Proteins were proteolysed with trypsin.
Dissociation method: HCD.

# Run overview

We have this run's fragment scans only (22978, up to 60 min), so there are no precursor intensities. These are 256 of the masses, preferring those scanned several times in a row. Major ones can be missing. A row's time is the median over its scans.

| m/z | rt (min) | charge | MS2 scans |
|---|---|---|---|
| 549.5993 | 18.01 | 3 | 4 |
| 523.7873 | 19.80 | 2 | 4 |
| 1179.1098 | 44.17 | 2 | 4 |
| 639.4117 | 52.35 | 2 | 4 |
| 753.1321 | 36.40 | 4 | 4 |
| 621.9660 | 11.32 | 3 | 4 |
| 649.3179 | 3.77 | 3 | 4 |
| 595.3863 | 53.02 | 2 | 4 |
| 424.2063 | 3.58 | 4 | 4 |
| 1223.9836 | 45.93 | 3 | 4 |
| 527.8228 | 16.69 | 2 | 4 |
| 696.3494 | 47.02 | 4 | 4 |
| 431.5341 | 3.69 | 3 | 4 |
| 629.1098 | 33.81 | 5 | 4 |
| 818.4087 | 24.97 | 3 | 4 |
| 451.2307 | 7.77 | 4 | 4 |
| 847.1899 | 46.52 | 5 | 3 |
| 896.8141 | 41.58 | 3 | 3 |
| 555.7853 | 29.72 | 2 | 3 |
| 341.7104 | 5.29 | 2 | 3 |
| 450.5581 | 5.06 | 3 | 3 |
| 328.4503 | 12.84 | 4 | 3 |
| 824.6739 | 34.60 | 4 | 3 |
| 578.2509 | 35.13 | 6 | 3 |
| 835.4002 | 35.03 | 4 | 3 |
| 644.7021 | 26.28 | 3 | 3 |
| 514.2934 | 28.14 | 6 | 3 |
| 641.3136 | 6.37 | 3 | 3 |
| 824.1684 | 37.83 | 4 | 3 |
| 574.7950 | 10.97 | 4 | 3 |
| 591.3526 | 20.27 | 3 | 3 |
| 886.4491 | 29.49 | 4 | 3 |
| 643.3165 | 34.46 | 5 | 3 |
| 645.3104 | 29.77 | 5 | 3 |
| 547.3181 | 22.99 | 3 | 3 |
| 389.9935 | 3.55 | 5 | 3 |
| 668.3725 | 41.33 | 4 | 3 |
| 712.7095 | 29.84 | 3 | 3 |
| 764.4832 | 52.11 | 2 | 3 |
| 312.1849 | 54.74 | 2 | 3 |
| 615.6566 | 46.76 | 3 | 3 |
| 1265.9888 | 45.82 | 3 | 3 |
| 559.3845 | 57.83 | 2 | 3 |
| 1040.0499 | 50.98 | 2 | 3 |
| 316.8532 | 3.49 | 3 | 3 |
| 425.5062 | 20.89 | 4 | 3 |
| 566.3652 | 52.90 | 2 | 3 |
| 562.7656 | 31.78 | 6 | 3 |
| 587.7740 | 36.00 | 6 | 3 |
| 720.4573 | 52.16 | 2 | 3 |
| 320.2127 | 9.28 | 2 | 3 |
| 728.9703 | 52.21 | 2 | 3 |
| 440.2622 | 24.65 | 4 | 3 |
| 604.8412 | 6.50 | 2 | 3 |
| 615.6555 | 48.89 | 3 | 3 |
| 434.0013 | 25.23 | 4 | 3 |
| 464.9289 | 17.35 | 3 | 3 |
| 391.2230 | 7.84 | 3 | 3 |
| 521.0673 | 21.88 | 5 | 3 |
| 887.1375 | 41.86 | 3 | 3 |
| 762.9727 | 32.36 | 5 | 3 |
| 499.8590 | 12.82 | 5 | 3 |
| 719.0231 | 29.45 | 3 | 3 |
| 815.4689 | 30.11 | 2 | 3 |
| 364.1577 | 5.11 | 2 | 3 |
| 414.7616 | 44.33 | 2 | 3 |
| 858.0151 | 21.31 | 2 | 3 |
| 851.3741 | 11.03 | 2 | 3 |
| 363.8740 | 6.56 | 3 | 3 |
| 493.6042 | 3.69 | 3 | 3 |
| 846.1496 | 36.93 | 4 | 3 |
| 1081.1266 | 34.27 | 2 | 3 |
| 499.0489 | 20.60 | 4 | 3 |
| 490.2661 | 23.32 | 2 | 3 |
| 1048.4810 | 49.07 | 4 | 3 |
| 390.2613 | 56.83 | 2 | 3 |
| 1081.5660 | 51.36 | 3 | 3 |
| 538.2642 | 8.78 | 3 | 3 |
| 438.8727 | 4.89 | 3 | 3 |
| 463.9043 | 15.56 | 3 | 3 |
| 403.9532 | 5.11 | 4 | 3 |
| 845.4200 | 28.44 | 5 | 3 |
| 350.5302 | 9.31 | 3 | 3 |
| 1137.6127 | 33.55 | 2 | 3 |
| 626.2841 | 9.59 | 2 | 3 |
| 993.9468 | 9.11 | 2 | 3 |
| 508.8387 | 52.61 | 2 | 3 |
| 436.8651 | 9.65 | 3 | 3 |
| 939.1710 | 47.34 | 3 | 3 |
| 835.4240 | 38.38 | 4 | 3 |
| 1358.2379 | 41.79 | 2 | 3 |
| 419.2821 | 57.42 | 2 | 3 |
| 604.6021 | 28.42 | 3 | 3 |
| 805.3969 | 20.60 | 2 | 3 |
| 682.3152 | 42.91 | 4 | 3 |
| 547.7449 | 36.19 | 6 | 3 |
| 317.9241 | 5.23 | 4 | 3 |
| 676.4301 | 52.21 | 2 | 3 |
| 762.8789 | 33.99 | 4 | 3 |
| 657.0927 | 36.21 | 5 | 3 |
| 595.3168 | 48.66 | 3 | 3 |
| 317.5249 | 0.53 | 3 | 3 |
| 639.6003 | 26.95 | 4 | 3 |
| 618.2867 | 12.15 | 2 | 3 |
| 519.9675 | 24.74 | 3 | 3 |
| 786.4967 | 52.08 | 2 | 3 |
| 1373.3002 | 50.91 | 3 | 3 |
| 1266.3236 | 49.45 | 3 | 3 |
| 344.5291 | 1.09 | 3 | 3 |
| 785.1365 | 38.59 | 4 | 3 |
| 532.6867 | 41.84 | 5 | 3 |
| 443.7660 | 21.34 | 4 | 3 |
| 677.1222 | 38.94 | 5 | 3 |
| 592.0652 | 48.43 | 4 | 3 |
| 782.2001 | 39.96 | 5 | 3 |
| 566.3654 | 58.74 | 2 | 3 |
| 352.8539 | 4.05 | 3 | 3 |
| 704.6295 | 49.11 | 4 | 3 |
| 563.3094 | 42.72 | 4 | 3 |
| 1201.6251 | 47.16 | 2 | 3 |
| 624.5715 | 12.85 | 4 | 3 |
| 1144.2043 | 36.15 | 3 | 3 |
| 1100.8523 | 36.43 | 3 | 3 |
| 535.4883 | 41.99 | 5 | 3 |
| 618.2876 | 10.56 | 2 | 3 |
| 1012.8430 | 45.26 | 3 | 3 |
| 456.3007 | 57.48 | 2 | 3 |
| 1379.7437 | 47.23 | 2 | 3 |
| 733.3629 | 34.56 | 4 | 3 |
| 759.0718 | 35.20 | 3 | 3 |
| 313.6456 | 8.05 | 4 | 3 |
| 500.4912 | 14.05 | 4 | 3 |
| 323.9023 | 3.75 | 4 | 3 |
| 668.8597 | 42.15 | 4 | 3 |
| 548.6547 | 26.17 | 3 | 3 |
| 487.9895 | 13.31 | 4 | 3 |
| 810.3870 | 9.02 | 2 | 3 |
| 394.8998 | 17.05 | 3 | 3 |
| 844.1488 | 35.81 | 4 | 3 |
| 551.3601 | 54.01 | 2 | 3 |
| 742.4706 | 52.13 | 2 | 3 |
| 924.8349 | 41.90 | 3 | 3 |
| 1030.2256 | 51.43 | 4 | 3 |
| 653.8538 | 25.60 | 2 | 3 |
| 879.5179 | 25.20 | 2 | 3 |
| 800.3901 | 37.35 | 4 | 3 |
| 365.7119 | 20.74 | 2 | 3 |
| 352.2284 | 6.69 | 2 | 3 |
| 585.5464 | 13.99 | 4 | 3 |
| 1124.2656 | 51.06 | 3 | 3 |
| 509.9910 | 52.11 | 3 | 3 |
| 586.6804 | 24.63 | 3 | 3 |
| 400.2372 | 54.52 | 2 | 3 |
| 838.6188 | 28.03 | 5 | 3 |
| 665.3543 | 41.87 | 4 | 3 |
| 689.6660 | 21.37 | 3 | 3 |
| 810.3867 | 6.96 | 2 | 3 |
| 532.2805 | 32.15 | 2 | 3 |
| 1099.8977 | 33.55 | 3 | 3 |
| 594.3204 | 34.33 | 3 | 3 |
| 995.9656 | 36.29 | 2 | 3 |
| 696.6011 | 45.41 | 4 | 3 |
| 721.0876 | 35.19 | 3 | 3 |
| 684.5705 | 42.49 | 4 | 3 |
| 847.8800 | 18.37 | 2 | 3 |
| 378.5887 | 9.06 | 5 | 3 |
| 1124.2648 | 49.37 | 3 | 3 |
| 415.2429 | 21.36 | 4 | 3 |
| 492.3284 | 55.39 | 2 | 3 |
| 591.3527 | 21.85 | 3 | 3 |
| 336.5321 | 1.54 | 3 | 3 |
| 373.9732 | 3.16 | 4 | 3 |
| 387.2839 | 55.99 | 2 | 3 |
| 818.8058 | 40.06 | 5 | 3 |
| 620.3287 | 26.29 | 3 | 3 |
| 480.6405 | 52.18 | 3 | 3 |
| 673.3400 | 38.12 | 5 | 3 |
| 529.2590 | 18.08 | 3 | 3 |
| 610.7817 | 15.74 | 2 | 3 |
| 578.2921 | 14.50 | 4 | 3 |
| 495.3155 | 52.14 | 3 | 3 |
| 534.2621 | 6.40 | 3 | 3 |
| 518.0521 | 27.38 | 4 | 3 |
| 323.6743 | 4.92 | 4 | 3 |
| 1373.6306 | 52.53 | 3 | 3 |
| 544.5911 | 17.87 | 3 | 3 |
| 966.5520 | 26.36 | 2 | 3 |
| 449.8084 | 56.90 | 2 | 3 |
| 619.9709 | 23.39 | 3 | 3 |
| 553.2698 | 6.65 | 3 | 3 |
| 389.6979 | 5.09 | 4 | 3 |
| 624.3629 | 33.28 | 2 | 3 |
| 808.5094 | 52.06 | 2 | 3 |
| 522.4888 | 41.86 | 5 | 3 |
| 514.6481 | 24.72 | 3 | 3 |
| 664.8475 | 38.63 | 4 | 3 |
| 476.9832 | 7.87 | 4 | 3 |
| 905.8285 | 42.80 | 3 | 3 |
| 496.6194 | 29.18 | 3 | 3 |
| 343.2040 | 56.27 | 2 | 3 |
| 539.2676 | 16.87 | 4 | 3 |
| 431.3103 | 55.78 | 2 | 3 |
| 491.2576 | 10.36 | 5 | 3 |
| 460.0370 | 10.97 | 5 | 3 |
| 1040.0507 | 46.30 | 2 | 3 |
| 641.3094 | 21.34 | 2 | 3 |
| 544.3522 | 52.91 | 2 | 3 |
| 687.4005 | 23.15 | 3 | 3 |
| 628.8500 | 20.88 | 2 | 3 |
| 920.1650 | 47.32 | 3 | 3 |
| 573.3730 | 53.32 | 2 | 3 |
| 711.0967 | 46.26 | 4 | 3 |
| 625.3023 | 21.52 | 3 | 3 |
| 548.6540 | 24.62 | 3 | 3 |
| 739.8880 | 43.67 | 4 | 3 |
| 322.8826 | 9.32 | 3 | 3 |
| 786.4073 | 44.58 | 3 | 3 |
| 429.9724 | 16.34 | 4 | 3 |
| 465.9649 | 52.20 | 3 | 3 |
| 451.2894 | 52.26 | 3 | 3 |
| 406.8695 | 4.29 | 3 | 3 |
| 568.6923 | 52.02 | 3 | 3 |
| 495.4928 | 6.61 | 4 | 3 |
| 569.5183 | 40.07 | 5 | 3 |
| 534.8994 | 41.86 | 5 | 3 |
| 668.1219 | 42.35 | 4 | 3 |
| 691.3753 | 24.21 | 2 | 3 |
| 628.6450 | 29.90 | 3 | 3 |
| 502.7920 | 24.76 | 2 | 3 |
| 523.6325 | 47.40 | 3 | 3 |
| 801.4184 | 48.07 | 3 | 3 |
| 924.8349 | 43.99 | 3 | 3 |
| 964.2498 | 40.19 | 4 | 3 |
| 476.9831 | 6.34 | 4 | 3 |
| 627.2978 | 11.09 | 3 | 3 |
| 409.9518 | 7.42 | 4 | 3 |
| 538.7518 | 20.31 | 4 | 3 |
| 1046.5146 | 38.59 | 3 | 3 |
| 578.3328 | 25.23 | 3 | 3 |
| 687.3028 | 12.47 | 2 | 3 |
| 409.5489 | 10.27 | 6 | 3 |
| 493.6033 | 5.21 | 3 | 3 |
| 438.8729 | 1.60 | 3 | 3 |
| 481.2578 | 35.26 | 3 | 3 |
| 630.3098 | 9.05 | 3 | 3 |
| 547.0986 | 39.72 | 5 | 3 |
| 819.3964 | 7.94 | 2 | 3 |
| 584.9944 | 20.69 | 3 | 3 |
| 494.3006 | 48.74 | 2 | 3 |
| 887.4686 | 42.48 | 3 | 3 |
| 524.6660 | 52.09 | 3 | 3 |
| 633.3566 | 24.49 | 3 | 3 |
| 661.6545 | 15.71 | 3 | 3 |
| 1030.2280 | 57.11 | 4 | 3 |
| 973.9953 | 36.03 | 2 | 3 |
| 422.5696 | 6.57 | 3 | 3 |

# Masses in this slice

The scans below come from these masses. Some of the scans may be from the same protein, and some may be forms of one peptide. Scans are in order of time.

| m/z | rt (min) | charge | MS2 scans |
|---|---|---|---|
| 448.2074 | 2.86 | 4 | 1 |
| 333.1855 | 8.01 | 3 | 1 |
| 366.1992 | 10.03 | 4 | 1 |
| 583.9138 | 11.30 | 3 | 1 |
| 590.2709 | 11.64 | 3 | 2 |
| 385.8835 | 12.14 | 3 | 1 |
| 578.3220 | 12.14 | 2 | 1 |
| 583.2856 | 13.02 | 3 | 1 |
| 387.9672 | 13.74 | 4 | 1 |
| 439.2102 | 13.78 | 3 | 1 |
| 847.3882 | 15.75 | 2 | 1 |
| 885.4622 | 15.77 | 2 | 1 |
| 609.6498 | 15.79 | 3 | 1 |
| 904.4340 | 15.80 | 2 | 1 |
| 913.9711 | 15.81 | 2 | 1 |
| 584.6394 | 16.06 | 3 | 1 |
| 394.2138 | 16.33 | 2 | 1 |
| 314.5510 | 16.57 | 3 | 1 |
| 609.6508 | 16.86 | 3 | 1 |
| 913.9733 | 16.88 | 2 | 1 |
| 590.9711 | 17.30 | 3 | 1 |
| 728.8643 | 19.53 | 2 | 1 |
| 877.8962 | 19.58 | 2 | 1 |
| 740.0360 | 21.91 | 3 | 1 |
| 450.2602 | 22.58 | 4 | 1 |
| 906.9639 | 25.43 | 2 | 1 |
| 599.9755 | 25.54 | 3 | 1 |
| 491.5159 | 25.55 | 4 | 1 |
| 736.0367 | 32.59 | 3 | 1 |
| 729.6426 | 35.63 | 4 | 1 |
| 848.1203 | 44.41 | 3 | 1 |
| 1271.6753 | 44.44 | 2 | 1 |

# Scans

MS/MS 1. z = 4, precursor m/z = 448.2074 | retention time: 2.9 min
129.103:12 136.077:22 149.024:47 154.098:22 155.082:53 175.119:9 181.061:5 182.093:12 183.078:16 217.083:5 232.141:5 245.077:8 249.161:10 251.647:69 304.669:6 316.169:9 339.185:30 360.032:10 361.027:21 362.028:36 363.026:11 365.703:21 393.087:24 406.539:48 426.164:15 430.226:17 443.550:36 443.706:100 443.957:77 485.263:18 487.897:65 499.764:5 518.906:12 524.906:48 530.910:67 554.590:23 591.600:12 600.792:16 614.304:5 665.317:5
Annotated peaks: y1 +R at 175.119 | y2 +G at 232.141 | y5 2+ +GGR at 251.647 | y6 2+ +E at 316.169 | y7 2+ +V at 365.703 | y8 2+ +E at 430.226 | y9 3+ +R at 339.185 | y11 3+ +SD at 406.539 | y13 3+ +DE at 487.897 | y14 3+ +E at 530.910 | y15 3+ +A at 554.590 | y5-NH3 at 485.263 | y6-NH3 at 614.304 | y9-NH3 2+ at 499.764 | y11-NH3 2+ at 600.792 | y12-NH3 2+ at 665.317 | b2-H2O at 182.093 | b2-NH3 at 183.078 | b4-H2O at 426.164 | precursor-H2O 4+ at 443.706 | precursor-NH3 4+ at 443.957 | int. ES at 217.083 | int. ED at 245.077
Interpretation: QAEDESDREVEGGRGR
Confidence: 99%

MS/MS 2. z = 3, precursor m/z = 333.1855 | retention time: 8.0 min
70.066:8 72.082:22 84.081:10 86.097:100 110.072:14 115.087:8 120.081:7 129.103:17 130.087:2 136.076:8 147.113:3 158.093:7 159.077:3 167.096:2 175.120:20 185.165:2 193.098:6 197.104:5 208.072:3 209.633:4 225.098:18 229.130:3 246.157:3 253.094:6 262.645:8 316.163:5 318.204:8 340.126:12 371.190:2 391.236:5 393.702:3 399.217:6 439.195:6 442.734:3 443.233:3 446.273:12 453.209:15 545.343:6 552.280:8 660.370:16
Annotated peaks: y1 +R at 175.120 | y2 +A at 246.157 | y3 2+ +S at 167.096 | y4 +I at 446.273 | y5 +V at 545.343 | y6 +D at 660.370 | y7 2+ +H at 399.217 | y8 2+ +S at 442.734 | b4 at 453.209 | b5 +V at 552.280 | y1-NH3 at 158.093 | y2-NH3 at 229.130 | y3-NH3 at 316.163 | int. SA at 159.077 | int. SH-CO at 197.104 | int. SH at 225.098 | int. HD at 253.094 | int. SHD at 340.126 | int. SHDV at 439.195 | imm(V) at 72.082 | imm(L/I) at 86.097 | imm(H) at 110.072 | y8 2+ 13C at 443.233
Interpretation: ISHDVISAR
Confidence: 99%

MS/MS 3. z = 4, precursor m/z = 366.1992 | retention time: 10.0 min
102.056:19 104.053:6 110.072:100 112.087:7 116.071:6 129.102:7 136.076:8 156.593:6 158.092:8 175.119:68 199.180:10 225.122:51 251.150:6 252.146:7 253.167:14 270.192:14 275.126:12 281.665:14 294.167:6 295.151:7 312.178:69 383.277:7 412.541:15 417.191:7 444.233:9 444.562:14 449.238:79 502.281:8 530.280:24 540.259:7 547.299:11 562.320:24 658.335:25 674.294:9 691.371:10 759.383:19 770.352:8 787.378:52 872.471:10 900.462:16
Annotated peaks: y1 +R at 175.119 | y2 +H at 312.178 | y2 2+ at 156.593 | y3 +H at 449.238 | y3 2+ at 225.122 | y4 +L at 562.320 | y4 2+ at 281.665 | y5 +E at 691.371 | y8 2+ +MEQ at 540.259 | y9 3+ +R at 412.541 | b3 +LLR at 383.277 | b7 at 900.462 | y1-NH3 at 158.092 | y2-H2O at 294.167 | y2-NH3 at 295.151 | a2 at 199.180 | a7 at 872.471 | int. LH at 251.150 | int. LR at 270.192 | int. HH at 275.126 | int. RME at 417.191 | int. LRME at 530.280 | imm(E) at 102.056 | imm(M) at 104.053 | imm(H) at 110.072 | imm(R-NH3) at 112.087
Interpretation: LLRMEQELHHR
Confidence: 99%

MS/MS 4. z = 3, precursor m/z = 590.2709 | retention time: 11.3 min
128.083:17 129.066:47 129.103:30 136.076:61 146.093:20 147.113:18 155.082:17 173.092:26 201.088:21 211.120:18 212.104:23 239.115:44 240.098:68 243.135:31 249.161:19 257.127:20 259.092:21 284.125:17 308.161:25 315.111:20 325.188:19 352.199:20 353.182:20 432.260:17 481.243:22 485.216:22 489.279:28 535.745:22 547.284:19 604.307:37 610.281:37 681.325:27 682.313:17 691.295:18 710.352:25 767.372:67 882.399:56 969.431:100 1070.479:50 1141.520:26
Annotated peaks: y1 +K at 147.113 | y3 +RE[Carbamidomethyl] at 489.279 | y4 +D at 604.307 | y5 +Y at 767.372 | y6 +D at 882.399 | y7 +S at 969.431 | y7 2+ at 485.216 | y8 +T at 1070.479 | y8 2+ at 535.745 | y9 +A at 1141.520 | b2 +QQ at 257.127 | y1-H2O at 129.103 | y11-H2O 2+ at 691.295 | b2-H2O at 239.115 | b2-NH3 at 240.098 | b3-H2O at 352.199 | b3-NH3 at 353.182 | b4-H2O at 481.243 | b5-H2O at 610.281 | b6-H2O at 681.325 | b6-NH3 at 682.313 | int. AT-H2O at 155.082 | int. AT at 173.092 | int. EA at 201.088 | int. IE at 243.135 | int. EE at 259.092 | imm(Y) at 136.076
Interpretation: QQIEEATSDYDRE[Carbamidomethyl]K
Confidence: 35%
Could also be: QQIEEATSDYD[Carbamidomethyl]REK 30%; QQIEEATSD[Carbamidomethyl]YDREK 10%; anything else 25%

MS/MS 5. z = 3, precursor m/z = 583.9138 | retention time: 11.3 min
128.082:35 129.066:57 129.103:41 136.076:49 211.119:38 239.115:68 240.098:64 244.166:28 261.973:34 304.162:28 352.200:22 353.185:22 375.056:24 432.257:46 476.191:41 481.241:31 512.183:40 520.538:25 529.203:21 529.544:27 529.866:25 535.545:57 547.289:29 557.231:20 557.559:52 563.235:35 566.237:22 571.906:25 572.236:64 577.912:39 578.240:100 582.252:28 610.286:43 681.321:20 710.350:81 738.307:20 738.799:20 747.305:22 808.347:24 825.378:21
Annotated peaks: y3 +REK at 432.257 | y4 +D at 547.289 | y5 +Y at 710.350 | y6 +D at 825.378 | y12 2+ at 747.305 | y1-H2O at 129.103 | y6-NH3 at 808.347 | y12-H2O 2+ at 738.307 | y12-NH3 2+ at 738.799 | b2-H2O at 239.115 | b2-NH3 at 240.098 | b3-H2O at 352.200 | b3-NH3 at 353.185 | precursor-H2O 3+ at 577.912 | precursor-NH3 3+ at 578.240 | imm(Y) at 136.076
Interpretation: QQIEEATSDYDREK plus a calcium ion in place of two protons (+37.947 Da), site not determined
Confidence: 40%
Could also be: anything else 60%

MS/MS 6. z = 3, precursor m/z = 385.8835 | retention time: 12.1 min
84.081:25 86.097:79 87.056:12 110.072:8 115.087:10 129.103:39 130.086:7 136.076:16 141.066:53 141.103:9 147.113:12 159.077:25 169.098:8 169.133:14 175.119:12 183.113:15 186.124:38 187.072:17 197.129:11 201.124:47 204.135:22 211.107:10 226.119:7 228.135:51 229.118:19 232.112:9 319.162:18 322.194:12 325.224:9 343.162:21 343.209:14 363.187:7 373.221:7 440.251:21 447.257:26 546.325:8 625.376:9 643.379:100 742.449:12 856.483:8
Annotated peaks: y1 +K at 147.113 | y2 +G at 204.135 | y3 +D at 319.162 | y4 +K at 447.257 | y5 +V at 546.325 | y6 +P at 643.379 | y6 2+ at 322.194 | y7 +V at 742.449 | y8 +N at 856.483 | b2 +AD at 187.072 | y1-H2O at 129.103 | y1-NH3 at 130.086 | y2-H2O at 186.124 | a2 at 159.077 | int. VP-CO at 169.133 | int. VP at 197.129 | int. DL-CO at 201.124 | int. LN at 228.135 | int. DL at 229.118 | int. PVK at 325.224 | int. DLN at 343.162 | int. PVKD at 440.251 | imm(K-NH3) at 84.081 | imm(L/I) at 86.097 | imm(N) at 87.056
Interpretation: ADLNVPVKDGK
Confidence: 99%

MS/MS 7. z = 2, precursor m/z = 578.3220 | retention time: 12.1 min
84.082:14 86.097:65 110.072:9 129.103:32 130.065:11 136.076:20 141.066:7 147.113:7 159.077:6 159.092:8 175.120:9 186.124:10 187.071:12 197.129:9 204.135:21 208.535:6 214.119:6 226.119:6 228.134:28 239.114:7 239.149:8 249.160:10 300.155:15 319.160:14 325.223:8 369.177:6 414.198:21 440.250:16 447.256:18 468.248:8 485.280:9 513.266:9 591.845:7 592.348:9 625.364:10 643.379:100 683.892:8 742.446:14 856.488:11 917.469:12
The same neutral mass as scan 6, in a different charge state and at about the same time. Recurring here: that scan's b2, y1, y2, y3, y4, y6, y7 and y8.
Annotated peaks: y1 +K at 147.113 | y2 +G at 204.135 | y3 +D at 319.160 | y4 +K at 447.256 | y6 +PV at 643.379 | y7 +V at 742.446 | y8 +N at 856.488 | b2 +AD at 187.071 | b3 +L at 300.155 | b4 +N at 414.198 | b5 +V at 513.266 | y1-H2O at 129.103 | y2-H2O at 186.124 | y6-H2O at 625.364 | b9-NH3 2+ at 468.248 | a2 at 159.077 | int. VP at 197.129 | int. NV at 214.119 | int. LN at 228.134 | int. PVK at 325.223 | int. PVKD at 440.250 | imm(K-NH3) at 84.082 | imm(L/I) at 86.097
Interpretation: ADLNVPVKDGK
Confidence: 99%

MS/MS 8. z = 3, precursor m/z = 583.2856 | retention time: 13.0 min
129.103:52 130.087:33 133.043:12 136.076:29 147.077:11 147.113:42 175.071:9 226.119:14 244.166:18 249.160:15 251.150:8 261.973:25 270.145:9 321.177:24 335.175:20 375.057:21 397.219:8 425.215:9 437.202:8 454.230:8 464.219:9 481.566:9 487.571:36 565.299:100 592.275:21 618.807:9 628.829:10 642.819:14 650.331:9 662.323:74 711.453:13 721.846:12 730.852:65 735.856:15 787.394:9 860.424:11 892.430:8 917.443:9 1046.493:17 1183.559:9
Annotated peaks: y1 +K at 147.113 | y3 +GM at 335.175 | y4 +E at 464.219 | y8 at 860.424 | y9 +G at 917.443 | y11 2+ +YR at 618.807 | y12 2+ +S at 662.323 | y13 2+ +H at 730.852 | y13 3+ at 487.571 | y14 2+ +I at 787.394 | b2 +SS at 175.071 | b4 +IH at 425.215 | b12 2+ at 642.819 | b14 2+ +EG at 735.856 | y1-H2O at 129.103 | y1-NH3 at 130.087 | y13-H2O 2+ at 721.846 | b3-H2O at 270.145 | a2 at 147.077 | a4 at 397.219 | int. IH at 251.150 | imm(Y) at 136.076
Interpretation: SSIHSYRGPGLEEGMK
Confidence: 99%

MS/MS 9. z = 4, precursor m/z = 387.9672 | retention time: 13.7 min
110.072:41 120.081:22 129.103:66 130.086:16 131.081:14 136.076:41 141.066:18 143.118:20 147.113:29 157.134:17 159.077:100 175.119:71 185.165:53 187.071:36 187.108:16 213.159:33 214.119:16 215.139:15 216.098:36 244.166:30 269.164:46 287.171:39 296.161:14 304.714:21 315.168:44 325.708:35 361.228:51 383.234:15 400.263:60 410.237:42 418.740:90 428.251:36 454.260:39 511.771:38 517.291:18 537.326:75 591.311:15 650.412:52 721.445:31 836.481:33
Annotated peaks: y1 +K at 147.113 | y2 +P at 244.166 | y3 +R at 400.263 | y4 +H at 537.326 | y4 2+ at 269.164 | y5 +L at 650.412 | y5 2+ at 325.708 | y6 +A at 721.445 | y6 2+ at 361.228 | y7 +N[Deamidated] at 836.481 | y7 2+ at 418.740 | y8 2+ +A at 454.260 | y9 2+ +D at 511.771 | b2 +VL at 213.159 | b5 +TGG at 428.251 | y1-H2O at 129.103 | y1-NH3 at 130.086 | b5-H2O at 410.237 | a2 at 185.165 | int. TG-CO at 131.081 | int. TG-H2O at 141.066 | int. TG at 159.077 | int. DA at 187.071 | int. GGV at 214.119 | int. LT at 215.139 | int. TGG at 216.098 | int. TGGV at 315.168 | imm(H) at 110.072
Interpretation: VLTGGVDAN[Deamidated]ALHRPK
Confidence: 99%

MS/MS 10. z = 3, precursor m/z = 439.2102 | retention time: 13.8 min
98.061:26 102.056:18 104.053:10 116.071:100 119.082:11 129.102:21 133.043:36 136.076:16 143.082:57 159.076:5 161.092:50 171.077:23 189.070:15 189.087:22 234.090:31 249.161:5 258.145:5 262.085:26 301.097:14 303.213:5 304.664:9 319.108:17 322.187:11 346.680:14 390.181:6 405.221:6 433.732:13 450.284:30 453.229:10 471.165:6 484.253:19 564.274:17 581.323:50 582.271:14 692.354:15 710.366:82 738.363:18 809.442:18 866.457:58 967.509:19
Annotated peaks: y2 +RK at 303.213 | y3 +F at 450.284 | y4 +M at 581.323 | y5 +E at 710.366 | y6 +V at 809.442 | y6 2+ at 405.221 | y7 +G at 866.457 | y7 2+ at 433.732 | y8 +T at 967.509 | y8 2+ at 484.253 | y9 2+ +C[Carbamidomethyl] at 564.274 | b2 +ST at 189.087 | y1-H2O at 129.102 | y5-H2O at 692.354 | y5-H2O 2+ at 346.680 | b2-H2O at 171.077 | a2 at 161.092 | int. TG at 159.076 | int. TC[Carbamidomethyl]-CO at 234.090 | int. TGV at 258.145 | int. TC[Carbamidomethyl] at 262.085 | int. C[Carbamidomethyl]TG-H2O at 301.097 | int. C[Carbamidomethyl]TG at 319.108 | imm(E) at 102.056 | imm(M) at 104.053 | imm(C(cam)) at 133.043
Interpretation: STC[Carbamidomethyl]TGVEMFRK
Confidence: 99%

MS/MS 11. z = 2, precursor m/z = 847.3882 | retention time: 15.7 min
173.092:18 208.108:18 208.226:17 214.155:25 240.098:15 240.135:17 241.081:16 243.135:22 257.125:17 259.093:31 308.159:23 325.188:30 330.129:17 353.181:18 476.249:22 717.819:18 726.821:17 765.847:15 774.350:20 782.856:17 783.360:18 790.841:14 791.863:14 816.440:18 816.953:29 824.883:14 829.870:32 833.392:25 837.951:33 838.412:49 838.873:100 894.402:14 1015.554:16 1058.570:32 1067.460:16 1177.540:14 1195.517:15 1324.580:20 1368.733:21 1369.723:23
Annotated peaks: y7 at 894.402 | y10 +EAT at 1195.517 | y11 +E at 1324.580 | y13 2+ +QI at 783.360 | b2 +QQ at 257.125 | y13-H2O 2+ at 774.350 | b2-NH3 at 240.098 | b3-NH3 at 353.181 | precursor-NH3 2+ at 838.873 | int. EEA at 330.129
Interpretation: QQIEEATSD[Dehydrated]YDREK
Confidence: 10%
Could also be: QQIEEATSDYD[Dehydrated]REK 10%; QQIEEATSDYDRE[Dehydrated]K 10%; QQIEEATS[Dehydrated]DYDREK 5%; anything else 65%

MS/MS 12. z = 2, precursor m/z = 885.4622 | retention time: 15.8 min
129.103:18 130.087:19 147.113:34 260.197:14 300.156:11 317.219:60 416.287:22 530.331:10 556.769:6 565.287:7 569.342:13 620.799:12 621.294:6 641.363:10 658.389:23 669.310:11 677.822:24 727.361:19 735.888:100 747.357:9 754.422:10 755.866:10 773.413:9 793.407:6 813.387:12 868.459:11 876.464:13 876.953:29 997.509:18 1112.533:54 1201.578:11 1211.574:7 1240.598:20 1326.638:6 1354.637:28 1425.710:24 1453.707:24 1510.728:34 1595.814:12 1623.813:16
Annotated peaks: y1 +K at 147.113 | y2 +I at 260.197 | y3 +G at 317.219 | y4 +V at 416.287 | y5 +N at 530.331 | y6 +Q at 658.389 | y7 +D at 773.413 | y11 at 1201.578 | y13 2+ +LR at 735.888 | y14 2+ +D at 793.407 | b3 +LAD at 300.156 | b5 +LR at 569.342 | b7 +GQ at 754.422 | b8 +N at 868.459 | b9 +E at 997.509 | b10 +D at 1112.533 | b10 2+ at 556.769 | b11 +Q at 1240.598 | b11 2+ at 620.799 | b12 +N at 1354.637 | b12 2+ at 677.822 | b13 +V at 1453.707 | b13 2+ at 727.361 | b14 +G at 1510.728 | b14 2+ at 755.866 | b15 +I at 1623.813 | y1-H2O at 129.103 | y1-NH3 at 130.087 | y6-NH3 at 641.363 | b12-NH3 2+ at 669.310 | b14-NH3 2+ at 747.357 | a12 at 1326.638 | a13 at 1425.710 | a15 at 1595.814 | precursor-H2O 2+ at 876.464 | precursor-NH3 2+ at 876.953
Interpretation: LADLRGQNEDQNVGIK
Confidence: 99%

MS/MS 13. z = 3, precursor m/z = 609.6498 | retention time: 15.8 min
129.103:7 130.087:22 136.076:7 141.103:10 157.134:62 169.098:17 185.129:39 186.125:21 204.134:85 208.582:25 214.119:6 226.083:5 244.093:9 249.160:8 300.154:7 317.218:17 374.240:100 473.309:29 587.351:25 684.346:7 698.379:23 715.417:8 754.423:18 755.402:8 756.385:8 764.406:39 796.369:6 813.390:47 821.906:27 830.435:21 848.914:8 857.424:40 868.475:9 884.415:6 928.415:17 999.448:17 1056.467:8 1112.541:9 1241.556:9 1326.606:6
Annotated peaks: -
Interpretation: none found

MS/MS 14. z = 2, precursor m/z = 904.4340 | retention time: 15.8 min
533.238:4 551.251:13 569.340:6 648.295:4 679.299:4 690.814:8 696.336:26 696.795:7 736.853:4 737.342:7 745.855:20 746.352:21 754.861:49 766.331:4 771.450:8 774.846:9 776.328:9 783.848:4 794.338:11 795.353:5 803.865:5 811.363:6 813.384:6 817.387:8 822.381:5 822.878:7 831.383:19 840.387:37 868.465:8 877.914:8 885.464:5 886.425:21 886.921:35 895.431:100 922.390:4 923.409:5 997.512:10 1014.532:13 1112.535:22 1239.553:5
Annotated peaks: -
Interpretation: unknown

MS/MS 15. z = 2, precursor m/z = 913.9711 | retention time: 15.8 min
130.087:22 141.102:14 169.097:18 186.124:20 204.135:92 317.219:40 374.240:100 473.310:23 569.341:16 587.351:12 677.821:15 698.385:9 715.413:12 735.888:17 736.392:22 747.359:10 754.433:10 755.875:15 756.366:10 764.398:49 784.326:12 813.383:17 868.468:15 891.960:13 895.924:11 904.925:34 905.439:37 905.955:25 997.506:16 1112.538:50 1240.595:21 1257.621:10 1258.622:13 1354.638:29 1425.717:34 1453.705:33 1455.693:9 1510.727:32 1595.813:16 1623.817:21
Annotated peaks: -
Interpretation: unidentified

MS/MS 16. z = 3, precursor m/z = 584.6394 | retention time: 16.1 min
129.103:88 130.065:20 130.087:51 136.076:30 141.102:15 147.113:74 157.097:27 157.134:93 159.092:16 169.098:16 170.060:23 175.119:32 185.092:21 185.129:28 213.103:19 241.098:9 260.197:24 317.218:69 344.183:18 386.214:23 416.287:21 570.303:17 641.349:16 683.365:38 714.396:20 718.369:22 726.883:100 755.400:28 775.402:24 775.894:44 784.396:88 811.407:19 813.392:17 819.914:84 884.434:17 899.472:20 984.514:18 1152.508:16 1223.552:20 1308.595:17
Against scan 12, the neutral mass is about 18.01 Da lighter. Recurring here: that scan's y1, y2, y3 and y4. Moved by the same mass, divided by the ion's charge: scan 12's y7 to 755.400, y13 2+ to 726.883, y14 2+ to 784.396.
Annotated peaks: y1 +K at 147.113 | y2 +I at 260.197 | y3 +G at 317.218 | y4 +V at 416.287 | y7 +D[Dehydrated]QN at 755.400 | y13 2+ at 726.883 | y14 2+ +D at 784.396 | y15 2+ +A at 819.914 | b2 +LA at 185.129 | y1-H2O at 129.103 | y1-NH3 at 130.087 | y13-NH3 2+ at 718.369 | y15-NH3 2+ at 811.407 | a2 at 157.134 | int. VG at 157.097
Interpretation: LADLRGQNED[Dehydrated]QNVGIK
Confidence: 85%
Could also be: anything else 15%

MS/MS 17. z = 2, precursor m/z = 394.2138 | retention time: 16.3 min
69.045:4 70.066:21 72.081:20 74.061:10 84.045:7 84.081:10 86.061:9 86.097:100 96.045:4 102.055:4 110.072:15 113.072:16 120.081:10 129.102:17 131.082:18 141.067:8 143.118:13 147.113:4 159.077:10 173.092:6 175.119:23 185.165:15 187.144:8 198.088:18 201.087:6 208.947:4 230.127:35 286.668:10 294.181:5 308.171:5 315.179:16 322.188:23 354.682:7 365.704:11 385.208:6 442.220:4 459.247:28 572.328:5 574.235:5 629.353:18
Annotated peaks: y1 +R at 175.119 | y2 +F at 322.188 | y3 +H at 459.247 | y4 +L at 572.328 | y4 2+ at 286.668 | y5 +G at 629.353 | y5 2+ at 315.179 | y6 2+ +T at 365.704 | b2 +GT at 159.077 | y3-NH3 at 442.220 | b2-H2O at 141.067 | b3-H2O at 198.088 | a2 at 131.082 | precursor-H2O 2+ at 385.208 | int. GLH at 308.171 | imm(T) at 74.061 | imm(L/I) at 86.097 | imm(H) at 110.072 | imm(F) at 120.081
Interpretation: GTGLHFR
Confidence: 99%

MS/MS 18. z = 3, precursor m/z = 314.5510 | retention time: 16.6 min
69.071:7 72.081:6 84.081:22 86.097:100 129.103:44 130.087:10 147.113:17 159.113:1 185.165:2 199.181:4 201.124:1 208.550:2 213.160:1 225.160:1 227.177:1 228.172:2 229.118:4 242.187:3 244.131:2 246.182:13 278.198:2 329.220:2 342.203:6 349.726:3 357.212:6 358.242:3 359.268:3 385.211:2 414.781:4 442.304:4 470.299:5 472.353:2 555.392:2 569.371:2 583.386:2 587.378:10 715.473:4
Annotated peaks: y1 +K at 147.113 | y2 +V at 246.182 | y3 +I at 359.268 | y4 +I at 472.353 | y5 +D at 587.378 | y6 +K at 715.473 | y6 2+ at 358.242 | y7 2+ +L at 414.781 | b2 +IL at 227.177 | b4 +KD at 470.299 | b5 +I at 583.386 | y1-H2O at 129.103 | y1-NH3 at 130.087 | y2-H2O at 228.172 | y5-H2O at 569.371 | y6-NH3 2+ at 349.726 | a2 at 199.181 | a4 at 442.304 | a5 at 555.392 | int. IV-CO at 185.165 | int. DI-CO at 201.124 | int. IV at 213.160 | int. DI at 229.118 | int. LK at 242.187 | int. KD at 244.131 | int. DII at 342.203 | int. LKD at 357.212 | imm(V) at 72.081 | imm(K-NH3) at 84.081 | imm(L/I) at 86.097
Interpretation: ILKDIIVK
Confidence: 99%

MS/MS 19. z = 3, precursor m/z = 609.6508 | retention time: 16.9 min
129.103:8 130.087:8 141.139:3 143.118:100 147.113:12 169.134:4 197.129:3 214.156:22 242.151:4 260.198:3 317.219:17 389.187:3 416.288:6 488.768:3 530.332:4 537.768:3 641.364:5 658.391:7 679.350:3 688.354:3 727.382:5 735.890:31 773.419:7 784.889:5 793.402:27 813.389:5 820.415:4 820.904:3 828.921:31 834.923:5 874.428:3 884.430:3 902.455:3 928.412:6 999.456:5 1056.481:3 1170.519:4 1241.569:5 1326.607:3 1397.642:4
Compared with scan 12, this peptide measures about 57.02 Da heavier. The peaks in common include that scan's y2, y3, y4, y5, y6, y7, y13 2+ and y14 2+.
Annotated peaks: y1 +K at 147.113 | y2 +I at 260.198 | y3 +G at 317.219 | y4 +V at 416.288 | y5 +N at 530.332 | y6 +Q at 658.391 | y7 +D at 773.419 | y8 +E at 902.455 | y12 2+ at 679.350 | y13 2+ +L at 735.890 | y14 2+ +D at 793.402 | y15 2+ +A at 828.921 | b2 +[Carbamidomethyl]-LA at 242.151 | y1-H2O at 129.103 | y1-NH3 at 130.087 | y6-NH3 at 641.364 | y13-NH3 2+ at 727.382 | y14-NH3 2+ at 784.889 | y15-NH3 2+ at 820.415 | a1 at 143.118 | a2 at 214.156
Interpretation: [Carbamidomethyl]-LADLRGQNEDQNVGIK
Confidence: 85%
Could also be: anything else 15%

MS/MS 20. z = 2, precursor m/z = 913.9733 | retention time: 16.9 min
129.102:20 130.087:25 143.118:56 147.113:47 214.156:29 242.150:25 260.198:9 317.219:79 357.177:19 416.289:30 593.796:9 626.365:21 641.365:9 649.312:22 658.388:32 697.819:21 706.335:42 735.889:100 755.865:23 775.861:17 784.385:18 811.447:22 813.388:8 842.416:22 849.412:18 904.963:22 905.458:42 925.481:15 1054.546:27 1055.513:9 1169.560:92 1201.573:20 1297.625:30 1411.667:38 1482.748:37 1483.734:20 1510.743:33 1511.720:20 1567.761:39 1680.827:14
Annotated peaks: y1 +K at 147.113 | y2 +I at 260.198 | y3 +G at 317.219 | y4 +V at 416.289 | y6 +QN at 658.388 | y11 at 1201.573 | y13 2+ +LR at 735.889 | b2 +[Carbamidomethyl]-LA at 242.150 | b3 +D at 357.177 | b5 +LR at 626.365 | b7 +GQ at 811.447 | b8 +N at 925.481 | b9 +E at 1054.546 | b10 +D at 1169.560 | b11 +Q at 1297.625 | b11 2+ at 649.312 | b12 +N at 1411.667 | b12 2+ at 706.335 | b13 +V at 1510.743 | b13 2+ at 755.865 | b14 +G at 1567.761 | b14 2+ at 784.385 | b15 +I at 1680.827 | y1-H2O at 129.102 | y1-NH3 at 130.087 | y6-NH3 at 641.365 | b12-NH3 2+ at 697.819 | b14-NH3 2+ at 775.861 | a1 at 143.118 | a2 at 214.156 | precursor-H2O 2+ at 904.963 | precursor-NH3 2+ at 905.458
Interpretation: [Carbamidomethyl]-LADLRGQNEDQNVGIK
Confidence: 40%
Could also be: LAD[Carbamidomethyl]LRGQNEDQNVGIK 5%; anything else 55%

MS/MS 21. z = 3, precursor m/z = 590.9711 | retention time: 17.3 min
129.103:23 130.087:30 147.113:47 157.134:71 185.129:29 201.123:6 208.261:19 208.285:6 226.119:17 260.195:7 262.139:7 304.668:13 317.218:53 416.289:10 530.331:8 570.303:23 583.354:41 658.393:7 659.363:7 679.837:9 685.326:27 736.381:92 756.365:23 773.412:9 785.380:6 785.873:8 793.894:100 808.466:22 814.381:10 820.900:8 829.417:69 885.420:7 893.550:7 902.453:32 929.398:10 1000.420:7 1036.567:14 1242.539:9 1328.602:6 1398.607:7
Against scan 12, the neutral mass is about 0.98 Da heavier. The peaks in common include scan 12's y1, y2, y3, y4, y5, y6 and y7. Moved by the same mass, divided by the ion's charge: that scan's b14 2+ to 756.365, y13 2+ to 736.381, y14 2+ to 793.894.
Annotated peaks: y1 +K at 147.113 | y2 +I at 260.195 | y3 +G at 317.218 | y4 +V at 416.289 | y5 +N at 530.331 | y6 +Q at 658.393 | y7 +D at 773.412 | y8 +E at 902.453 | y12 2+ at 679.837 | y13 2+ +L at 736.381 | y14 2+ +D at 793.894 | y15 2+ +A at 829.417 | b2 +LA at 185.129 | b14 2+ at 756.365 | y1-H2O at 129.103 | y1-NH3 at 130.087 | y8-NH3 at 885.420 | y14-NH3 2+ at 785.380 | y15-NH3 2+ at 820.900 | a2 at 157.134
Interpretation: LADLRGQN[Deamidated]EDQNVGIK
Confidence: 85%
Could also be: LADLRGQ[Deamidated]NEDQNVGIK 10%

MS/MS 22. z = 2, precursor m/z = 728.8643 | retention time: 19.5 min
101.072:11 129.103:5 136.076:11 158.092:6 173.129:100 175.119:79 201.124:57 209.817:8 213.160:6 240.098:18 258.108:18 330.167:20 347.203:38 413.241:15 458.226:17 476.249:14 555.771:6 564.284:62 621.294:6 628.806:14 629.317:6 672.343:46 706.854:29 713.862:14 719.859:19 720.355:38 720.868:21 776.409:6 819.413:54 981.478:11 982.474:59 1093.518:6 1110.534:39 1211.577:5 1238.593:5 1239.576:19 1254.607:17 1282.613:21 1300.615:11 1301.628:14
Annotated peaks: y1 +R at 175.119 | y3 +TA at 347.203 | y4 +E at 476.249 | y9 2+ at 564.284 | y10 2+ +E at 628.806 | b2 +SL at 201.124 | b3 +E at 330.167 | b4 +Q at 458.226 | b5 +Y at 621.294 | b8 +FGR at 981.478 | b9 +E at 1110.534 | b9 2+ at 555.771 | b10 +T at 1211.577 | b11 +A at 1282.613 | y1-NH3 at 158.092 | y6-NH3 at 672.343 | y7-NH3 at 819.413 | y8-NH3 at 982.474 | y10-H2O at 1238.593 | y10-NH3 at 1239.576 | a2 at 173.129 | precursor-H2O 2+ at 719.859 | precursor-NH3 2+ at 720.355 | int. EQ-H2O at 240.098 | int. EQ at 258.108 | imm(Q) at 101.072 | imm(Y) at 136.076
Interpretation: SLEQYFGRETAR
Confidence: 99%

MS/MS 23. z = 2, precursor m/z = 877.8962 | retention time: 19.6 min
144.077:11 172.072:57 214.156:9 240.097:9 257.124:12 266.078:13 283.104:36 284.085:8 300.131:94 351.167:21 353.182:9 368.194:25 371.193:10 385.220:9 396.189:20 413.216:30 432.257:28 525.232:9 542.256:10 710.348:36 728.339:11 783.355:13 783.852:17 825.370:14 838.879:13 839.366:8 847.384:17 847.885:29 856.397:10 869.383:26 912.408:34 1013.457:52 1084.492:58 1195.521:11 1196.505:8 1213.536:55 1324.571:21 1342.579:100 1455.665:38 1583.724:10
Annotated peaks: y3 +REK at 432.257 | y5 +YD at 710.348 | y6 +D at 825.370 | y7 +S at 912.408 | y8 +T at 1013.457 | y9 +A at 1084.492 | y10 +E at 1213.536 | y11 +E at 1342.579 | y12 +I at 1455.665 | y12 2+ at 728.339 | y13 +Q at 1583.724 | b1 +[Carbamyl]-Q at 172.072 | b2 +Q at 300.131 | b3 +I at 413.216 | b4 +E at 542.256 | y10-H2O at 1195.521 | y10-NH3 at 1196.505 | y11-H2O at 1324.571 | y13-H2O 2+ at 783.355 | y13-NH3 2+ at 783.852 | b2-NH3 at 283.104 | b3-NH3 at 396.189 | b4-NH3 at 525.232 | a1 at 144.077 | a3 at 385.220 | precursor-NH3 2+ at 869.383 | int. QIE-H2O at 353.182 | int. QIE at 371.193
Interpretation: [Carbamyl]-QQIEEATSDYDREK
Confidence: 85%
Could also be: anything else 15%

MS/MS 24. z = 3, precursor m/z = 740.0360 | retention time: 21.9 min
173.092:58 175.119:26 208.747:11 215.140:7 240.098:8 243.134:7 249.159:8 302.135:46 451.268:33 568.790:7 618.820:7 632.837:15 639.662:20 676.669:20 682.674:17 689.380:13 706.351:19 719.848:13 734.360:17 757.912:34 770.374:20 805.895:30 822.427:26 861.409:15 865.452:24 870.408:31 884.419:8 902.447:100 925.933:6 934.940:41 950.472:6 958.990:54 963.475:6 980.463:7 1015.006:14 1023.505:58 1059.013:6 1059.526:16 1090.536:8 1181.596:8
Annotated peaks: y1 +R at 175.119 | y3 +YI at 451.268 | y7 at 865.452 | y8 +D at 980.463 | y9 2+ +R at 568.790 | y10 2+ +K at 632.837 | y11 2+ +L at 689.380 | y12 2+ +H at 757.912 | y13 2+ +E at 822.427 | y14 2+ +C[Carbamidomethyl] at 902.447 | y15 2+ +I at 958.990 | y15 3+ at 639.662 | y16 2+ +E at 1023.505 | y16 3+ at 682.674 | y17 2+ +A at 1059.013 | y17 3+ at 706.351 | b2 +TA at 173.092 | b3 +E at 302.135 | b15 2+ at 884.419 | y15-NH3 2+ at 950.472 | y16-NH3 2+ at 1015.006 | precursor-NH3 3+ at 734.360 | int. EI-CO at 215.140 | int. EI at 243.134
Interpretation: TAEIC[Carbamidomethyl]EHLKRDGLEDYIR
Confidence: 99%

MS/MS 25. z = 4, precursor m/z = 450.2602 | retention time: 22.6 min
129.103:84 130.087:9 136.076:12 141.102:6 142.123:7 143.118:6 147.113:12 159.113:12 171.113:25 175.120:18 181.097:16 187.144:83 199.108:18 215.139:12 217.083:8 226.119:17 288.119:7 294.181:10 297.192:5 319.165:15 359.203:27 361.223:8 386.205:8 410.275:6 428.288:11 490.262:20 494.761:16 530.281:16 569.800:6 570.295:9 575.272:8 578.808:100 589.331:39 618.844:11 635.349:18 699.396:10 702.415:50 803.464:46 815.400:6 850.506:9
Annotated peaks: y1 +R at 175.120 | y6 2+ at 359.203 | y9 2+ +GVD at 494.761 | y10 2+ +A at 530.281 | y11 2+ +P at 578.808 | y11 3+ at 386.205 | y12 2+ +I at 635.349 | y13 2+ +K at 699.396 | b2 +TL at 215.139 | y7-NH3 at 815.400 | y11-H2O 2+ at 569.800 | y11-NH3 2+ at 570.295 | b9-NH3 at 850.506 | a2 at 187.144 | int. DT at 217.083 | int. PAG at 226.119 | int. KIPA at 410.275 | int. LSVK at 428.288
Interpretation: TLSVKIPAGVDTGDRIR
Confidence: 99%

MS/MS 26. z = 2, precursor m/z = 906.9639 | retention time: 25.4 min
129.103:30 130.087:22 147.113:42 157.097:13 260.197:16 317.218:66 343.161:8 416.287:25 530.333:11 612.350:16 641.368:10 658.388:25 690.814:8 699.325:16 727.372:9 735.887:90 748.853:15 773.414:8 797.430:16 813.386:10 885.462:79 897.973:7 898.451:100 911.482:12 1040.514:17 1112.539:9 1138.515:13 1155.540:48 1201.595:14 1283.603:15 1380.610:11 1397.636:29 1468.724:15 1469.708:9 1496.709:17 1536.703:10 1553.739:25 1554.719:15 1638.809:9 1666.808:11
Against scan 19, the neutral mass is about 14.02 Da lighter. Recurring here: that scan's y1, y2, y3, y4, y5, y6, y7 and y13 2+.
Annotated peaks: y1 +K at 147.113 | y2 +I at 260.197 | y3 +G at 317.218 | y4 +V at 416.287 | y5 +N at 530.333 | y6 +Q at 658.388 | y7 +D at 773.414 | y13 2+ at 735.887 | b1 +[Carbamyl]-L at 157.097 | b3 +AD at 343.161 | b5 +LR at 612.350 | b7 +GQ at 797.430 | b9 +NE at 1040.514 | b10 +D at 1155.540 | b11 +Q at 1283.603 | b12 +N at 1397.636 | b12 2+ at 699.325 | b13 +V at 1496.709 | b13 2+ at 748.853 | b14 +G at 1553.739 | b15 +I at 1666.808 | y1-NH3 at 130.087 | y6-NH3 at 641.368 | y13-NH3 2+ at 727.372 | y15-H2O at 1638.809 | b10-NH3 at 1138.515 | b12-NH3 at 1380.610 | b12-NH3 2+ at 690.814 | b14-NH3 at 1536.703 | a1 at 129.103 | a13 at 1468.724 | precursor-NH3 2+ at 898.451
Interpretation: [Carbamyl]-LADLRGQNEDQNVGIK
Confidence: 85%
Could also be: anything else 15%

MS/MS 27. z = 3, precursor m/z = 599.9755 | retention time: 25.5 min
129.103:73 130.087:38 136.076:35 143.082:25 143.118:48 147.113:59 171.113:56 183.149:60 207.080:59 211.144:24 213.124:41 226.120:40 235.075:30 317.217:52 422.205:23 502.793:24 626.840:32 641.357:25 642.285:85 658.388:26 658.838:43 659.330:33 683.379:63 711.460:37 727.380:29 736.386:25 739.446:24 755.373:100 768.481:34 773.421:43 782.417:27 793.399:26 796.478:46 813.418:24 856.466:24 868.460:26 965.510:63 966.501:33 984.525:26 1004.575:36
Annotated peaks: y1 +K at 147.113 | y3 +GI at 317.217 | y6 +QNV at 658.388 | y7 +D at 773.421 | y14 2+ at 793.399 | b2 +[Formyl]-LA at 213.124 | b7 at 782.417 | y1-H2O at 129.103 | y1-NH3 at 130.087 | y6-NH3 at 641.357 | y13-NH3 2+ at 727.380
Interpretation: [Formyl]-LADLRGQNEDQNVGIK
Confidence: 35%
Could also be: anything else 65%

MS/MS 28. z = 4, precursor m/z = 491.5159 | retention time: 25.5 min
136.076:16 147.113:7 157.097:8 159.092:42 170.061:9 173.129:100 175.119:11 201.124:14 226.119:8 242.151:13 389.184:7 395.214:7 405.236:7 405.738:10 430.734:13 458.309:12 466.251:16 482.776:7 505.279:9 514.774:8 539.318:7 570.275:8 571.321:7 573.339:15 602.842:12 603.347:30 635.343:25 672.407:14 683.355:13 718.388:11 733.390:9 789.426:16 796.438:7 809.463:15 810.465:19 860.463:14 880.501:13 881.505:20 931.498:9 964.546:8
Annotated peaks: y1 +K at 147.113 | y6 at 718.388 | y7 +A at 789.426 | y7 2+ at 395.214 | y8 +A at 860.463 | y8 2+ at 430.734 | y9 +A at 931.498 | y9 2+ at 466.251 | b4 at 505.279 | b6 +ID at 733.390 | b3-NH3 at 389.184 | imm(Y) at 136.076 | imm(W) at 159.092
Interpretation: YNKVIDIWAAANDRVSK
Confidence: 90%
Likely co-fragmented peptide: SIGALM[Oxidation]AHVDAVIR (3+, m/z 490.27): y1 at 175.119 | b2 at 201.124 | y4 at 458.309 | y5 at 573.339 | y6 at 672.407 | y7 at 809.463 | y8 at 880.501

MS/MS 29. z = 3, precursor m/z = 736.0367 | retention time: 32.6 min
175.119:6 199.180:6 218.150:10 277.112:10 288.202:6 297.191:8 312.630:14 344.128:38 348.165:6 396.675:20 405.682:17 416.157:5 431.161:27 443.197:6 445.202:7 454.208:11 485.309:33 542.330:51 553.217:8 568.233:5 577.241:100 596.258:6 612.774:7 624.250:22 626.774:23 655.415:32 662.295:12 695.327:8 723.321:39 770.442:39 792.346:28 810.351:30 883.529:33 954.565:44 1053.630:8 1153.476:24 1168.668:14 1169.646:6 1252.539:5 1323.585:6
Annotated peaks: y2 +AK at 218.150 | y5 +PGL at 485.309 | y6 +G at 542.330 | y7 +I at 655.415 | y8 +D at 770.442 | y9 +L at 883.529 | y10 +A at 954.565 | y11 +V at 1053.630 | y12 +D at 1168.668 | b3 +HYD at 416.157 | b4 +H at 553.217 | b4 2+ at 277.112 | b5 +A at 624.250 | b5 2+ at 312.630 | b6 +V at 723.321 | b7 +S at 810.351 | b7 2+ at 405.682 | b8 2+ +P at 454.208 | b10 +MD at 1153.476 | b10 2+ at 577.241 | b11 +V at 1252.539 | b11 2+ at 626.774 | b12 +A at 1323.585 | b12 2+ at 662.295 | b7-H2O at 792.346 | b7-H2O 2+ at 396.675 | b8-H2O 2+ at 445.202 | b10-H2O 2+ at 568.233 | a5 at 596.258 | a6 at 695.327 | int. PMD at 344.128 | int. SPMD at 431.161 | int. PMDV at 443.197
Interpretation: HYDHAVSPMDVALDIGPGLAK
Confidence: 99%

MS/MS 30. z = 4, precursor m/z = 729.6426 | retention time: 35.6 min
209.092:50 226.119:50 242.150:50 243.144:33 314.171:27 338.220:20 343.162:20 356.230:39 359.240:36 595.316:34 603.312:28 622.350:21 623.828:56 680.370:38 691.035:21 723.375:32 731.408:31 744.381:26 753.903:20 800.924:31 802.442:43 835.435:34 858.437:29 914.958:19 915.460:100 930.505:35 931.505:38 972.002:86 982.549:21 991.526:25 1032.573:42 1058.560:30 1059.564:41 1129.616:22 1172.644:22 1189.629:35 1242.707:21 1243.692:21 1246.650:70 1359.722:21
Annotated peaks: y7 at 835.435 | y9 +GV at 991.526 | y11 +PT at 1189.629 | y11 2+ at 595.316 | y12 +G at 1246.650 | y12 2+ at 623.828 | y13 +L at 1359.722 | y13 2+ at 680.370 | y14 2+ +F at 753.903 | b3 +AGL at 242.150
Interpretation: AGLADPNRPIGSFLFLGPTGVGKTELC[Carbamidomethyl]K
Confidence: 90%
Likely co-fragmented peptide: NKLNDLEDALQQAKEDLAR (3+, m/z 728.71): b2 at 243.144 | b3 at 356.230 | y3 at 359.240 | y5 at 603.312 | y6 at 731.408 | y7 at 802.442 | y8 at 930.505 | y9 at 1058.560

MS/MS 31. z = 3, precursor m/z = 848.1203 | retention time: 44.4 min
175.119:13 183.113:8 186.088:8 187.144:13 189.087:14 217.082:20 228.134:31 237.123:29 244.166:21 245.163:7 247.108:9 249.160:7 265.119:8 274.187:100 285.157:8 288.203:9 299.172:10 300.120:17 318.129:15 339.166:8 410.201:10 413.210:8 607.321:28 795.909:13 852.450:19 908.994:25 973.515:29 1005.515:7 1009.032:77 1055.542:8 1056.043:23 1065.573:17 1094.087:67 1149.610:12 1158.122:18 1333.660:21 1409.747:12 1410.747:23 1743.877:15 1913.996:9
Annotated peaks: y1 +R at 175.119 | y2 +V at 274.187 | y5 +FAD at 607.321 | y12 at 1333.660 | y14 2+ +TR at 795.909 | y15 2+ +I at 852.450 | y16 2+ +L at 908.994 | y17 2+ +E at 973.515 | y18 2+ +A at 1009.032 | y19 2+ +I at 1065.573 | y20 2+ +G at 1094.087 | y21 2+ +Q at 1158.122 | b3 +GAV at 228.134 | y21-NH3 2+ at 1149.610 | b4-NH3 at 339.166 | int. QG at 186.088 | int. VQG at 285.157 | int. AVQ at 299.172
Interpretation: GAVQGIAELITRPGLMNVDFADVR
Confidence: 99%

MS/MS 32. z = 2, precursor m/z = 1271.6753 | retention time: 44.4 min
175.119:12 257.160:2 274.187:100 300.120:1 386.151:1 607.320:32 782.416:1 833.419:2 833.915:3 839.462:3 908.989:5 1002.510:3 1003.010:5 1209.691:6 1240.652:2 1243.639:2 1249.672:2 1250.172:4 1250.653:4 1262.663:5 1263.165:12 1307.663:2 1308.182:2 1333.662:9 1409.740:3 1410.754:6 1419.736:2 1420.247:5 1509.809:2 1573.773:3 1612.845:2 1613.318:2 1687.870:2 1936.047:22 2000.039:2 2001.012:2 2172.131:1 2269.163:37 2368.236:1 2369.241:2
The same neutral mass as scan 31, at another charge and at about the same time. Shared peaks include that scan's y1, y2, y5, y12 and y16 2+.
Annotated peaks: y1 +R at 175.119 | y2 +V at 274.187 | y5 +FAD at 607.320 | y12 at 1333.662 | y16 2+ at 908.989 | b9 at 839.462 | b12 +ITR at 1209.691 | b19 at 1936.047 | b22 +FAD at 2269.163 | b23 +V at 2368.236 | y2-NH3 at 257.160 | y14-NH3 at 1573.773 | y18-NH3 at 2000.039 | precursor-H2O 2+ at 1262.663 | precursor-NH3 2+ at 1263.165 | b23 13C at 2369.241
Interpretation: GAVQGIAELITRPGLMNVDFADVR
Confidence: 90%

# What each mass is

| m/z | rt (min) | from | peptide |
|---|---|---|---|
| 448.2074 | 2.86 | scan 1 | QAEDESDREVEGGRGR |
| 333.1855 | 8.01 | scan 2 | ISHDVISAR |
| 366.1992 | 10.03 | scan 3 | LLRMEQELHHR |
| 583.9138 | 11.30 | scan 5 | QQIEEATSDYDREK and a calcium ion in place of two protons (+37.947 Da), position not fixed by the fragments (only a guess) |
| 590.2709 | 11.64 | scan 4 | QQIEEATSDYDRE[Carbamidomethyl]K (only a guess) |
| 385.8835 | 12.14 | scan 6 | ADLNVPVKDGK |
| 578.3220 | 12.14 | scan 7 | ADLNVPVKDGK |
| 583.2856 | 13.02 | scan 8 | SSIHSYRGPGLEEGMK |
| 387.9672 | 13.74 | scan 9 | VLTGGVDAN[Deamidated]ALHRPK |
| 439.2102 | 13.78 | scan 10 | STC[Carbamidomethyl]TGVEMFRK |
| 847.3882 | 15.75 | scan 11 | QQIEEATSD[Dehydrated]YDREK (only a guess) |
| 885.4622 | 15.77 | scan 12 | LADLRGQNEDQNVGIK |
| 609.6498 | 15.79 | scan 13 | unlabelled |
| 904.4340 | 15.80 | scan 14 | unlabelled |
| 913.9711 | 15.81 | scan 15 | unlabelled |
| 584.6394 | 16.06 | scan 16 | LADLRGQNED[Dehydrated]QNVGIK |
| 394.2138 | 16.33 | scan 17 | GTGLHFR |
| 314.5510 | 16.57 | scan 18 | ILKDIIVK |
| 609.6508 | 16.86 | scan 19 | [Carbamidomethyl]-LADLRGQNEDQNVGIK |
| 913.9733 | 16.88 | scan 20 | [Carbamidomethyl]-LADLRGQNEDQNVGIK (only a guess) |
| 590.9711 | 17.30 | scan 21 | LADLRGQN[Deamidated]EDQNVGIK (site uncertain) |
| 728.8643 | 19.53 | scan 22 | SLEQYFGRETAR |
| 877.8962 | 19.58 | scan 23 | [Carbamyl]-QQIEEATSDYDREK |
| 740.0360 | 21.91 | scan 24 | TAEIC[Carbamidomethyl]EHLKRDGLEDYIR |
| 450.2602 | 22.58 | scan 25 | TLSVKIPAGVDTGDRIR |
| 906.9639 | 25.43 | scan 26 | [Carbamyl]-LADLRGQNEDQNVGIK |
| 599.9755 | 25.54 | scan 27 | [Formyl]-LADLRGQNEDQNVGIK (only a guess) |
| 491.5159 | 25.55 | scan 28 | YNKVIDIWAAANDRVSK |
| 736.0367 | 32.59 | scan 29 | HYDHAVSPMDVALDIGPGLAK |
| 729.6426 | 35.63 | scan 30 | AGLADPNRPIGSFLFLGPTGVGKTELC[Carbamidomethyl]K |
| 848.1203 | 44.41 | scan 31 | GAVQGIAELITRPGLMNVDFADVR |
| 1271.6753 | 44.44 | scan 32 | GAVQGIAELITRPGLMNVDFADVR |